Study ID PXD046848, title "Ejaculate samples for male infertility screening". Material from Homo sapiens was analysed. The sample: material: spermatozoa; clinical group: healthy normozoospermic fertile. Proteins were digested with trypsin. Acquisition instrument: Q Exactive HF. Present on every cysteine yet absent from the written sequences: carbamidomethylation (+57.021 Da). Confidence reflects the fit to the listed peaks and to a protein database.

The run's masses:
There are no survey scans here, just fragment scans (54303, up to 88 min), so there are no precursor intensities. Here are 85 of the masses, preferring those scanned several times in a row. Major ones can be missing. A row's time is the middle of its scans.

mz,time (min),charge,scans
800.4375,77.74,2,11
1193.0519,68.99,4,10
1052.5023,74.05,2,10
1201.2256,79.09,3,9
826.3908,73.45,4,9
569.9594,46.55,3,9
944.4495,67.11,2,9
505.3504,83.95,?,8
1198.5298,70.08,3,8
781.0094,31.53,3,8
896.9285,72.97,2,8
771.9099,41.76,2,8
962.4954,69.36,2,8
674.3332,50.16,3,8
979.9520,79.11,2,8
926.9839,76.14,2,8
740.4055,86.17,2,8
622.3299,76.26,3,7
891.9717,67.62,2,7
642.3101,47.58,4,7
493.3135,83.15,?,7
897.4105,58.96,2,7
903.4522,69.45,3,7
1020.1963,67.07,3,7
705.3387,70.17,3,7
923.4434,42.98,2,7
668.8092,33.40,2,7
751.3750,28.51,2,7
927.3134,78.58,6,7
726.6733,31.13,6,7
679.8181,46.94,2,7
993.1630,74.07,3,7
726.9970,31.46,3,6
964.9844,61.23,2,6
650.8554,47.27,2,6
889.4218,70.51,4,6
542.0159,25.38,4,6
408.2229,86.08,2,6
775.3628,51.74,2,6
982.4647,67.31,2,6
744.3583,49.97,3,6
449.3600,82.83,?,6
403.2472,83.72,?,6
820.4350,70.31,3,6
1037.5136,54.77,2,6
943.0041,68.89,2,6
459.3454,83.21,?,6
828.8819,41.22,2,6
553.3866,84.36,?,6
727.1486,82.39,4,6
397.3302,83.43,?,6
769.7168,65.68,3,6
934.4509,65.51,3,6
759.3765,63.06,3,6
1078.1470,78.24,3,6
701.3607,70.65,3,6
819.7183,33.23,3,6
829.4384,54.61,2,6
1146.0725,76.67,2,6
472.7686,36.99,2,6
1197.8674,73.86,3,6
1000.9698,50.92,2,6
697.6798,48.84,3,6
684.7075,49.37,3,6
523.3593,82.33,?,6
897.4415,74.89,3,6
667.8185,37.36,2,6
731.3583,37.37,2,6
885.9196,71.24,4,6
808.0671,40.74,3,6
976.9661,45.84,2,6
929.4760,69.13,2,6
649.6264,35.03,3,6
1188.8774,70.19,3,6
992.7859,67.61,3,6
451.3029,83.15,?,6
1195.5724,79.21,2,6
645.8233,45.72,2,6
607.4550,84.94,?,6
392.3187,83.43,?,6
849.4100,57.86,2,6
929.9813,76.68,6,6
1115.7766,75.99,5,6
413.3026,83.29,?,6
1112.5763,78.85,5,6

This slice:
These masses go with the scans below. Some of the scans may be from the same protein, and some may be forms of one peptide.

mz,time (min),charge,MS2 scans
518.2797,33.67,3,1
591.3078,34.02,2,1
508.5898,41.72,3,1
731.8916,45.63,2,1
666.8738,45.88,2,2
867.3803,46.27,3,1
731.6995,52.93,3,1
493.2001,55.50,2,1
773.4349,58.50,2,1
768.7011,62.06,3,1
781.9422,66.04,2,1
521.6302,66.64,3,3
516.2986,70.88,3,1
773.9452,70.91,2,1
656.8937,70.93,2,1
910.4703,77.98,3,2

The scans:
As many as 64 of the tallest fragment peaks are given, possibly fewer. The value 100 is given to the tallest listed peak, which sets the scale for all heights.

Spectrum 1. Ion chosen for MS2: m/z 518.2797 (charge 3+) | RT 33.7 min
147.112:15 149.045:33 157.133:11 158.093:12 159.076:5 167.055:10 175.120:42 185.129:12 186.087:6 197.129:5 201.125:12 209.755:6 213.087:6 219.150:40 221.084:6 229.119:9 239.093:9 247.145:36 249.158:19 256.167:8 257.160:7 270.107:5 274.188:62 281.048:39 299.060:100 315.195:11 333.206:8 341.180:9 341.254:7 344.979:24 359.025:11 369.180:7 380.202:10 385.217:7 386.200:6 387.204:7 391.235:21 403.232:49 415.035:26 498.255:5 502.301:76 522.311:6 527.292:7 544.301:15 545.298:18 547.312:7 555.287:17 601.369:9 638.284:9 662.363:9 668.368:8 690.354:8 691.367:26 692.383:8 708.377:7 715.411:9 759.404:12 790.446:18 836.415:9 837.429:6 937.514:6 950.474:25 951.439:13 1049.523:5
Peak assignments: none made
Matches: no peptide assigned

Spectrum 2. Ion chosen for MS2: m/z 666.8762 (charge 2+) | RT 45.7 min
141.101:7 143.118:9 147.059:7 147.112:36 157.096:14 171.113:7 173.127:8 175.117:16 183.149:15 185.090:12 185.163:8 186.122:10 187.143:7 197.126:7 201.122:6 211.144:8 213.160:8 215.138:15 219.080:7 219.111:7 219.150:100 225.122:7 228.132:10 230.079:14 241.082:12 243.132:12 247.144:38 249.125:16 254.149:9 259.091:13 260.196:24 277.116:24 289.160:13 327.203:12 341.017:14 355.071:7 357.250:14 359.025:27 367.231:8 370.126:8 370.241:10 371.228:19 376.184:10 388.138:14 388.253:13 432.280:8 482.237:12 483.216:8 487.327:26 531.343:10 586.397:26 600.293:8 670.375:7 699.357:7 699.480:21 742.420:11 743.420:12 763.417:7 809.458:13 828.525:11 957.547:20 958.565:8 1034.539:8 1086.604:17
Peak assignments:
147.11 → y1
219.15 → a2
247.14 → b2
260.20 → y2
327.20 → int(VVQ)
370.13 → int(EEE-H2O)
371.23 → y3-NH3
376.18 → b3
388.14 → int(EEE)
388.25 → y3
487.33 → y4
586.40 → y5
699.48 → y6
828.53 → y7
957.55 → y8
1086.60 → y9
Matches: {"VFEEEIVVQIK": "very high"}

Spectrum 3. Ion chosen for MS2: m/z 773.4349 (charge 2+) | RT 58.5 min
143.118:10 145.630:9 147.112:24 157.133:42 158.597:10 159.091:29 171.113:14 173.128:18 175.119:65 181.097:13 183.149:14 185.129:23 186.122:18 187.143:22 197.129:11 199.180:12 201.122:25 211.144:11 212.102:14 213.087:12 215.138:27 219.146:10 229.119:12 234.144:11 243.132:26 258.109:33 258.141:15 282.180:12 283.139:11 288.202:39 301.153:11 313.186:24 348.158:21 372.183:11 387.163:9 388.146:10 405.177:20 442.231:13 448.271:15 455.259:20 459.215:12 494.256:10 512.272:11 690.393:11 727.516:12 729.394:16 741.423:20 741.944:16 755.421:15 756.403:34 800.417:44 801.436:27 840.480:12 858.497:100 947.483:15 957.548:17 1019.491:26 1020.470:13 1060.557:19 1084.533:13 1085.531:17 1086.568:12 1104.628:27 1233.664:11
Peak assignments:
147.11 → y1
157.13 → a2
185.13 → b2
234.14 → y2
282.18 → int(PAL)
313.19 → b3
387.16 → int(QEF-H2O)
405.18 → int(QEF)
442.23 → b4
448.27 → y4
512.27 → int(PALET)
690.39 → y6
729.39 → y13-NH3²⁺
840.48 → y8-H2O
858.50 → y8
957.55 → y9
1104.63 → y10
1233.66 → y11
Matches: {"AIQEFVPALETLSK": "high"}

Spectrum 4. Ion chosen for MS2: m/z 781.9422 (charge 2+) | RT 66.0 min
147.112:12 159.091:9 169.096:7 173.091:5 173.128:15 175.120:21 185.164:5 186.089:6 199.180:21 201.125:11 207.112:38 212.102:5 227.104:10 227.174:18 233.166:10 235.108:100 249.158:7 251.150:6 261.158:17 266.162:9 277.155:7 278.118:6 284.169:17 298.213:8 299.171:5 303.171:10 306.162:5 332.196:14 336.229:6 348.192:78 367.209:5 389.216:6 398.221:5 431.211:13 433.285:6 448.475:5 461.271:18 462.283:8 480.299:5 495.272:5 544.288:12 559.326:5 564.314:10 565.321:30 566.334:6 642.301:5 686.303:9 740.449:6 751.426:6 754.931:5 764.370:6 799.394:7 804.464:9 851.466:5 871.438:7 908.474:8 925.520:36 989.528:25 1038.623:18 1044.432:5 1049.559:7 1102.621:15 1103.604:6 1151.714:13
Peak assignments:
147.11 → y1
186.09 → int(GQ)
199.18 → int(IL-CO)
207.11 → a2
227.17 → int(IL)
233.17 → int(FL-CO)
235.11 → b2
249.16 → int(YI-CO)
261.16 → int(FL)
266.16 → y2-H2O
277.16 → int(YI)
284.17 → y2
299.17 → int(LGQ)
348.19 → b3
367.21 → y3-CH4SO
389.22 → int(QFL)
431.21 → y3
461.27 → b4
495.27 → y8²⁺
544.29 → y4
740.45 → y6-CH4SO
925.52 → y8-CH4SO
989.53 → y8
1102.62 → y9
Matches: {"AYILLGQFLLM[Oxidation]HK": "very high"}

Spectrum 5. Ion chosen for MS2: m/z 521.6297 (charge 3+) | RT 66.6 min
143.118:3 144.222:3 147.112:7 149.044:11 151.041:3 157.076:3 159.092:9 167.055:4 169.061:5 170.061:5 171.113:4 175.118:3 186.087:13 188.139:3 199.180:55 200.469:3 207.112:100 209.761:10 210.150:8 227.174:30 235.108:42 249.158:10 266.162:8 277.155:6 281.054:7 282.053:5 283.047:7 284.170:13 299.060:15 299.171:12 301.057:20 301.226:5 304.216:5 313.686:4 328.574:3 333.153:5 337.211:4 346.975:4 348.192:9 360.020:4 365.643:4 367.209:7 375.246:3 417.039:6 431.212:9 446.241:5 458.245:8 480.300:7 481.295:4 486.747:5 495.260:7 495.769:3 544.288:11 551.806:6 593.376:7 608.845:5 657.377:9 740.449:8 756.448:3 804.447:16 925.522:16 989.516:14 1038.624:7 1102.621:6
Same neutral mass as scan 4, in a different charge state. Shared peaks include scan 4's b3, y1, y2, y3, y4, y8, y8²⁺ and y9.
Peak assignments:
143.12 → int(LG-CO)
147.11 → y1
171.11 → int(LG)
186.09 → int(GQ)
199.18 → int(IL-CO)
207.11 → a2
227.17 → int(IL)
235.11 → b2
249.16 → int(YI-CO)
266.16 → y2-H2O
277.16 → int(YI)
284.17 → y2
299.17 → int(LGQ)
333.15 → int(GQF)
348.19 → b3
367.21 → y3-CH4SO
431.21 → y3
446.24 → int(LGQF)
458.25 → y7-NH3²⁺
486.75 → y8-NH3²⁺
495.26 → y8²⁺
544.29 → y4
551.81 → y9²⁺
593.38 → y5-CH4SO
657.38 → y5
740.45 → y6-CH4SO
804.45 → y6
925.52 → y8-CH4SO
989.52 → y8
1102.62 → y9
Matches: {"AYILLGQFLLM[Oxidation]HK": "very high"}

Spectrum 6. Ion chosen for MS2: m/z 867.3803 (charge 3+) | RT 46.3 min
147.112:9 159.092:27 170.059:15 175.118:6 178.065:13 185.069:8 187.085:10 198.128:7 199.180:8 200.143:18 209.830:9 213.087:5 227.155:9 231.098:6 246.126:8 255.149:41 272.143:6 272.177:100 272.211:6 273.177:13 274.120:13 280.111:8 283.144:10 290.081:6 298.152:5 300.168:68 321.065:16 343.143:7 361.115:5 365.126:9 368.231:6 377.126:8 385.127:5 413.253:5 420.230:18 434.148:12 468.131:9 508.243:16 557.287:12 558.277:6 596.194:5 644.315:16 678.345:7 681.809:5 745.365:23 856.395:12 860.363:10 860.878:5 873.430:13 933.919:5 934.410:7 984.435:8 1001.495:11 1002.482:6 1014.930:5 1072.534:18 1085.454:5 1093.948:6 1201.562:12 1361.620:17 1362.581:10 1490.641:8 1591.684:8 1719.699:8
Peak assignments:
147.11 → y1
159.09 → immonium W
213.09 → int(TE-H2O)
231.10 → int(TE)
246.13 → int(IC-CO)
272.18 → a2
274.12 → int(IC)
290.08 → int(EC)
300.17 → b2
361.12 → int(CEA)
365.13 → int(CFG)
385.13 → int(SHC)
413.25 → b3
420.23 → y3
557.29 → y4
644.32 → y5
745.37 → y6
856.40 → y7-NH3
860.36 → y15²⁺
873.43 → y7
933.92 → y16²⁺
1001.50 → y8
1072.53 → y9
1093.95 → y18²⁺
1201.56 → y10
1361.62 → y11
1490.64 → y12
1591.68 → y13
Matches: {"WLICCFGATECEAQQTSHCLK isolated at M+1": "very high"}

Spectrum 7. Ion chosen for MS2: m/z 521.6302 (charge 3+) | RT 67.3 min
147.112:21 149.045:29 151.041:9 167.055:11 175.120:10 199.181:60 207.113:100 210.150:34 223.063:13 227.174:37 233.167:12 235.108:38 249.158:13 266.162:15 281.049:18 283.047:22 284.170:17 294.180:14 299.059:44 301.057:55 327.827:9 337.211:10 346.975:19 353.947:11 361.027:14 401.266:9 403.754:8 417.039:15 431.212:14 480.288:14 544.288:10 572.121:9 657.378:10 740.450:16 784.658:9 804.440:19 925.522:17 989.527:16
Same neutral mass as scan 4, at another charge. Recurring here: that scan's b2, y1, y2, y3, y4 and y8.
Peak assignments:
147.11 → y1
207.11 → a2
235.11 → b2
266.16 → y2-H2O
284.17 → y2
431.21 → y3
544.29 → y4
657.38 → y5
740.45 → y6-CH4SO
804.44 → y6
925.52 → y8-CH4SO
989.53 → y8
Matches: {"AYILLGQFLLM[Oxidation]HK": "very high"}

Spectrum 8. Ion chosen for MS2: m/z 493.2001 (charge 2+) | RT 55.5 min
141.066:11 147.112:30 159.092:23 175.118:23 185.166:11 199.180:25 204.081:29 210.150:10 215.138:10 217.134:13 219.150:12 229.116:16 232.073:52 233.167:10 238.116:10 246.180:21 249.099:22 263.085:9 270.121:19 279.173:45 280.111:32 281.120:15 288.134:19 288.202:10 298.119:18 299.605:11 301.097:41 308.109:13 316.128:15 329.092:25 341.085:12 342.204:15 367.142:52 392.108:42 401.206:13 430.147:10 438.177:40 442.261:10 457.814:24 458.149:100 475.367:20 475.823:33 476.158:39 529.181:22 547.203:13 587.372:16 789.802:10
Peak assignments:
159.09 → immonium W
279.17 → y2
288.13 → a2
298.12 → b2-H2O
316.13 → b2
392.11 → int(CAC)
458.15 → b3-H2O
476.16 → b3
529.18 → b4-H2O
547.20 → b4
Matches: {"EWCACFL": "high"}

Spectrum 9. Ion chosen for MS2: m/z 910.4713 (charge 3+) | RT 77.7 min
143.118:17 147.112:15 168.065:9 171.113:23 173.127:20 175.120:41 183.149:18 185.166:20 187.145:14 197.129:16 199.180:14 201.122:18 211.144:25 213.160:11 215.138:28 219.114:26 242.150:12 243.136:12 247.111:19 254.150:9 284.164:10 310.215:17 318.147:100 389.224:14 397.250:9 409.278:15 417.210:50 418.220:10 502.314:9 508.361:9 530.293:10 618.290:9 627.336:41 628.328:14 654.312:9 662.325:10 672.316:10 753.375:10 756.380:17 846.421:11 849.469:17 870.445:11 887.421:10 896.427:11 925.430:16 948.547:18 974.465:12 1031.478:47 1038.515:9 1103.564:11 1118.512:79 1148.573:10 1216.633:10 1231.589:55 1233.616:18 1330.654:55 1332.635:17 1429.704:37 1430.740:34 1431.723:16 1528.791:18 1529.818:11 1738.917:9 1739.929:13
Peak assignments:
143.12 → a2
171.11 → b2
173.13 → int(LS-CO)
175.12 → y1
183.15 → int(PI-CO)
185.17 → int(VI-CO)
187.15 → int(IT-CO)
197.13 → int(IT-H2O)
201.12 → int(LS)
211.14 → int(PI)
213.16 → int(VI)
215.14 → int(IT)
219.11 → int(AF)
247.11 → int(M[Oxidation]V)
254.15 → b3-CH4SO
310.22 → int(PIV)
318.15 → b3
389.22 → a4
409.28 → int(PIVV)
417.21 → b4
530.29 → b5
627.34 → y5
756.38 → y6
887.42 → y7
974.47 → y8
1031.48 → y9
1118.51 → y10
1148.57 → y22-NH3²⁺
1231.59 → y11
1330.65 → y12
1429.70 → y13
1528.79 → y14
1738.92 → y16
1739.93 → y16 iso1
Matches: {"GLM[Oxidation]VITGSESPIVVVLSGSMEPAFHR": "very high"}

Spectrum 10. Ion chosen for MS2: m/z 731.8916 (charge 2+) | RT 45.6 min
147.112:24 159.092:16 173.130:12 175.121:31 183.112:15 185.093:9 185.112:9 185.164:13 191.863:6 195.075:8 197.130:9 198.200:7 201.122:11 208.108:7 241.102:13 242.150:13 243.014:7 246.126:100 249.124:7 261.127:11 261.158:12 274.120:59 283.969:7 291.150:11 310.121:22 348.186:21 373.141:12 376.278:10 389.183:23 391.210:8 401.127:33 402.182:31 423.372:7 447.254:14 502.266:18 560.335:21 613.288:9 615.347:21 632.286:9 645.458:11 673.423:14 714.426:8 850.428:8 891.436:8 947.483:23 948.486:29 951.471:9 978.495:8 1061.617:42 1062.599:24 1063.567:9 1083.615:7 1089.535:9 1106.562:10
Peak assignments:
147.11 → y1
246.13 → a2
274.12 → b2
348.19 → y3
389.18 → int(QPY)
402.18 → b3
447.25 → y4
502.27 → int(LQPY)
560.34 → y5
615.35 → int(PYQLL)
673.42 → y6
1061.62 → y9
Matches: {"CLQPYQLLVNSK": "very high"}

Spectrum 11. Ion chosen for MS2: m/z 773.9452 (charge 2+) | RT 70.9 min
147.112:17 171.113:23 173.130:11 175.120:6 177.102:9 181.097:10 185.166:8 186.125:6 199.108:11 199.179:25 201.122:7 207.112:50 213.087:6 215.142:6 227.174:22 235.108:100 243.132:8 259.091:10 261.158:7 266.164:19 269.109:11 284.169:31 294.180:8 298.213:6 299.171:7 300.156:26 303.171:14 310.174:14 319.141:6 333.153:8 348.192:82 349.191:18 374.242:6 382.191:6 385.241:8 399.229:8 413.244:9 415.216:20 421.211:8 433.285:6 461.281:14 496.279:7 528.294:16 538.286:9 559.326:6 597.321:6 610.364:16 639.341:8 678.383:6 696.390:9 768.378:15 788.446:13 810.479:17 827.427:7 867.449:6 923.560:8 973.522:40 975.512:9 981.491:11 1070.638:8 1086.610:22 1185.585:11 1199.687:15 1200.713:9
Compared with scan 5, this peptide measures about 15.99 Da lighter. Recurring here: scan 5's b2, b3, y1 and y2. Moved by the same mass: that scan's y3 to 415.22, y4 to 528.29, y6 to 788.45, y8 to 973.52, y9 to 1086.61.
Peak assignments:
147.11 → y1
171.11 → int(LG)
199.18 → int(IL-CO)
207.11 → a2
227.17 → int(IL)
235.11 → b2
261.16 → int(FL)
284.17 → y2
299.17 → int(LGQ)
333.15 → int(GQF)
348.19 → b3
374.24 → int(FLL)
382.19 → int(LMH)
415.22 → y3
461.28 → b4
528.29 → y4
788.45 → y6
973.52 → y8
1086.61 → y9
1199.69 → y10
Matches: {"AYILLGQFLLMHK": "very high"}

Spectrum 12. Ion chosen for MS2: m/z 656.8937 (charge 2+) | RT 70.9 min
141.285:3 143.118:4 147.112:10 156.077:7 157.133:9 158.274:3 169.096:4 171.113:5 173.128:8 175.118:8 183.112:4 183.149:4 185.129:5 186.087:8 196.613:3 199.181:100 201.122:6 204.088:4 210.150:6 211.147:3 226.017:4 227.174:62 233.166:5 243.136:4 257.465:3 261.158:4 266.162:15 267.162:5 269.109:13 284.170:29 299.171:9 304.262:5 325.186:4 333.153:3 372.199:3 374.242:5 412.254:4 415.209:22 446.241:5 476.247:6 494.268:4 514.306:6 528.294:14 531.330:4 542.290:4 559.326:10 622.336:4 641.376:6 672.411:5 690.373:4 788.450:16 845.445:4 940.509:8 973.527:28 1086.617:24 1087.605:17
Relative to scan 11, this peptide measures about 234.10 Da lighter. Recurring here: scan 11's y1, y2, y3, y4, y6, y8 and y9. Moved by the same mass: that scan's b4 to 227.17 (b2 here).
Peak assignments:
143.12 → int(LG-CO)
147.11 → y1
171.11 → int(LG)
186.09 → int(GQ)
199.18 → a2
227.17 → b2
261.16 → int(FL)
266.16 → y2-H2O
284.17 → y2
299.17 → int(LGQ)
333.15 → int(GQF)
374.24 → int(FLL)
412.25 → int(LLGQ)
415.21 → y3
446.24 → int(LGQF)
528.29 → y4
641.38 → y5
672.41 → b6
788.45 → y6
973.53 → y8
1086.62 → y9
Matches: {"ILLGQFLLMHK": "very high"}

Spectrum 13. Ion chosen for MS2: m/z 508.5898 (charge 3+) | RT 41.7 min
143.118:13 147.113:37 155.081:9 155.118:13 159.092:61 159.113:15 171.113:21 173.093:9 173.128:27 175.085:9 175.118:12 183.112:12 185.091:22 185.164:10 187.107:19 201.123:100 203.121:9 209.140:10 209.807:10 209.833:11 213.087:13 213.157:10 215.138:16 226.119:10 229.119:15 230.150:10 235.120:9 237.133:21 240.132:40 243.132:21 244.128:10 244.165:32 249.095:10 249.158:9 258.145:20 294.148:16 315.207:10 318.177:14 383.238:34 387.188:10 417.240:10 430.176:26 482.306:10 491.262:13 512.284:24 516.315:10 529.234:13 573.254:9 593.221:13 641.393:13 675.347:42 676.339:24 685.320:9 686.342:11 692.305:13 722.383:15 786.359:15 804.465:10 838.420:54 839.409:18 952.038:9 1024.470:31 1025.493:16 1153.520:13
Peak assignments:
143.12 → a2
147.11 → y1
159.09 → immonium W
171.11 → b2
230.15 → a3
240.13 → b3-H2O
258.15 → b3
383.24 → y3
387.19 → int(GSLE)
430.18 → int(YEH)
512.28 → y4
675.35 → y5
686.34 → b6
838.42 → y6
1024.47 → y7
1153.52 → y8
Matches: {"IGSLEWYYEHVK": "very high"}

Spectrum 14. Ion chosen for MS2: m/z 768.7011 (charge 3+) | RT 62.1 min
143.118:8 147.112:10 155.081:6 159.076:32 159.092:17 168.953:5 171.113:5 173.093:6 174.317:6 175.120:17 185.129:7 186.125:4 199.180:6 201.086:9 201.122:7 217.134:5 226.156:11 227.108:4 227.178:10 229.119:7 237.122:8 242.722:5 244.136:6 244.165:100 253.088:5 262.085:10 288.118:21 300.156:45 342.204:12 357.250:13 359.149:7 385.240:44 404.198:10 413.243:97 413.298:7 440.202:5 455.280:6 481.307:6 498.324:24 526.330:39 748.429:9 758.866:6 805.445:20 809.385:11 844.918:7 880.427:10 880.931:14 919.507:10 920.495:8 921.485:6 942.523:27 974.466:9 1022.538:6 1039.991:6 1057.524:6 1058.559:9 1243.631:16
Peak assignments:
159.08 → b2
159.09 → immonium W
175.12 → y1
288.12 → b3
359.15 → b4
748.43 → y6
758.87 → y12²⁺
805.45 → y7
809.39 → y13²⁺
844.92 → y14²⁺
880.43 → y15²⁺
880.93 → y15²⁺ iso1
942.52 → y8
1057.52 → y9
1243.63 → y10
Matches: {"SAEAWAATCIWDHGPSYLLR": "very high"}

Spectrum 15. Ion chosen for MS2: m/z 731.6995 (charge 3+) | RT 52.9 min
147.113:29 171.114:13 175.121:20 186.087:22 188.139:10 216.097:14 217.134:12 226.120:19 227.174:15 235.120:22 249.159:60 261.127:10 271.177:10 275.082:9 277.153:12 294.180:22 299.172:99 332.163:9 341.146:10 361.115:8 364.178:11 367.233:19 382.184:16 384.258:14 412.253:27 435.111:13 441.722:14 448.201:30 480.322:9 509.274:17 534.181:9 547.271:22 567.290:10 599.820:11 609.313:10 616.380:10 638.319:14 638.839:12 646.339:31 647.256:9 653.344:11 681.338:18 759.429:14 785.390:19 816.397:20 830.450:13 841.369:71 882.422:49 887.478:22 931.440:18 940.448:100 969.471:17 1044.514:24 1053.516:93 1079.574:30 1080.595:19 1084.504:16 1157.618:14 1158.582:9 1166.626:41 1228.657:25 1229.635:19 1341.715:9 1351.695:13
Peak assignments:
175.12 → y1
249.16 → a2
277.15 → b2
364.18 → b3
653.34 → y5
785.39 → y13-H2O²⁺
816.40 → y6
931.44 → y7
1044.51 → y8
1157.62 → y9
1228.66 → y10
1341.72 → y11
Matches: {"YISQNDMIAILDYHNQVR": "very high"}

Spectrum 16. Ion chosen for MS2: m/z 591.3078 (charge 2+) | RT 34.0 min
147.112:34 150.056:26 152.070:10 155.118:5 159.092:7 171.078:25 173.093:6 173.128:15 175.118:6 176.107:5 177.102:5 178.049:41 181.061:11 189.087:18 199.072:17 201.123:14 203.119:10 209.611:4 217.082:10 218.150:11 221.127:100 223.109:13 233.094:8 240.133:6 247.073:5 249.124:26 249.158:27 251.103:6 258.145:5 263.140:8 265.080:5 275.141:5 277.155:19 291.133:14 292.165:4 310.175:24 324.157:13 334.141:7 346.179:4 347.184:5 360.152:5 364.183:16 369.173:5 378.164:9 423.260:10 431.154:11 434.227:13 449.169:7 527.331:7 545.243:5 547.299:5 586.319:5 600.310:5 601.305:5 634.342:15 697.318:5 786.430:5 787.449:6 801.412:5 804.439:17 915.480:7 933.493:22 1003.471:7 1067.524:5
Peak assignments:
147.11 → y1
201.12 → y2-NH3
218.15 → y2
221.13 → a2
240.13 → int(GLS-H2O)
249.12 → b2
258.15 → int(GLS)
334.14 → int(FEG)
360.15 → b3-H2O
378.16 → b3
434.23 → y4
547.30 → y5
634.34 → y6
786.43 → y8-H2O
804.44 → y8
915.48 → y9-H2O
933.49 → y9
Matches: {"TFEGLSLSEAK": "very high"}

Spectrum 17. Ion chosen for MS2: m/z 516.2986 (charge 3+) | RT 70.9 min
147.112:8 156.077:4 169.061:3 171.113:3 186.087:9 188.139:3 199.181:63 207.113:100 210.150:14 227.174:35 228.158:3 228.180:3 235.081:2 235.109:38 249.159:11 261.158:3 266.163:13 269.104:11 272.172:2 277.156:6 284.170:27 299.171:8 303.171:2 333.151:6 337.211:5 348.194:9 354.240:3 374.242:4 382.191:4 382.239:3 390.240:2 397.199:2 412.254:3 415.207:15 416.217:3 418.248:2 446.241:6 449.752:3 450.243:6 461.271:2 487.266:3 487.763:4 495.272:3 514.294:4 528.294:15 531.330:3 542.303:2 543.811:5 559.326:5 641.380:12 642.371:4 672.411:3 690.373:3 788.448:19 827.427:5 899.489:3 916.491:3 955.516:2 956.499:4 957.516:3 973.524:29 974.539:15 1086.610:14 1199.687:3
The same neutral mass as scan 11, in a different charge state and at about the same time. Shared peaks include scan 11's y1, y2, y3, y4, y6, y8, y9 and y10.
Peak assignments:
147.11 → y1
171.11 → int(LG)
186.09 → int(GQ)
199.18 → int(IL-CO)
207.11 → a2
227.17 → int(IL)
228.18 → int(IL) iso1
235.11 → b2
249.16 → int(YI-CO)
261.16 → int(FL)
269.10 → int(MH)
277.16 → int(YI)
284.17 → y2
299.17 → int(LGQ)
348.19 → b3
374.24 → int(FLL)
382.19 → int(LMH)
390.24 → int(YIL)
397.20 → y3-H2O
412.25 → int(LLGQ)
415.21 → y3
446.24 → int(LGQF)
450.24 → y7-NH3²⁺
461.27 → b4
487.27 → y8²⁺
495.27 → int(LLMH)
528.29 → y4
543.81 → y9²⁺
641.38 → y5
788.45 → y6
899.49 → y7-NH3
916.49 → y7
956.50 → y8-NH3
973.52 → y8
1086.61 → y9
1199.69 → y10
Matches: {"AYILLGQFLLMHK": "very high"}

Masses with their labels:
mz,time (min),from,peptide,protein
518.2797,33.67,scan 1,unassigned,-
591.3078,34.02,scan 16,TFEGLSLSEAK,RSPH9
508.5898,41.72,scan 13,IGSLEWYYEHVK,MLPH
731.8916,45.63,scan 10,CLQPYQLLVNSK,MLPH
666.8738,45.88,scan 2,VFEEEIVVQIK,RSPH9
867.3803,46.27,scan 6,WLICCFGATECEAQQTSHCLK isolated at M+1,BANF2
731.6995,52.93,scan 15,YISQNDMIAILDYHNQVR,PI15
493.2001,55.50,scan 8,EWCACFL,BANF2
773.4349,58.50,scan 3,AIQEFVPALETLSK,FAM81B
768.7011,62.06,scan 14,SAEAWAATCIWDHGPSYLLR,PI15
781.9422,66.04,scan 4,AYILLGQFLLM[Oxidation]HK,BANF2
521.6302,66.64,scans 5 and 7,AYILLGQFLLM[Oxidation]HK,BANF2
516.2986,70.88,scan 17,AYILLGQFLLMHK,BANF2
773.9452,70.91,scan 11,AYILLGQFLLMHK,BANF2
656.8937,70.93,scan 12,ILLGQFLLMHK,BANF2
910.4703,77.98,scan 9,GLM[Oxidation]VITGSESPIVVVLSGSMEPAFHR,SEC11A

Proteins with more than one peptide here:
- Scans 2 and 16: 2 peptides of Radial spoke head protein 9 homolog (RSPH9, Q9H1X1). These scans cover residues 125-135 and 172-182 of its 276 residues.
- Scans 4, 5, 6, 7, 8, 11, 12 and 17: 4 peptides of Barrier-to-autointegration factor-like protein (BANF2, Q9H503). These scans cover residues 43-55 and 63-90 of its 90 residues.
- Scans 10 and 13: 2 peptides of Melanophilin (MLPH, Q9BV36). These scans cover residues 67-78 and 115-126 of its 600 residues.
- Scans 14 and 15: 2 peptides of Peptidase inhibitor 15 (PI15, O43692). These scans cover residues 61-78 and 100-119 of its 258 residues.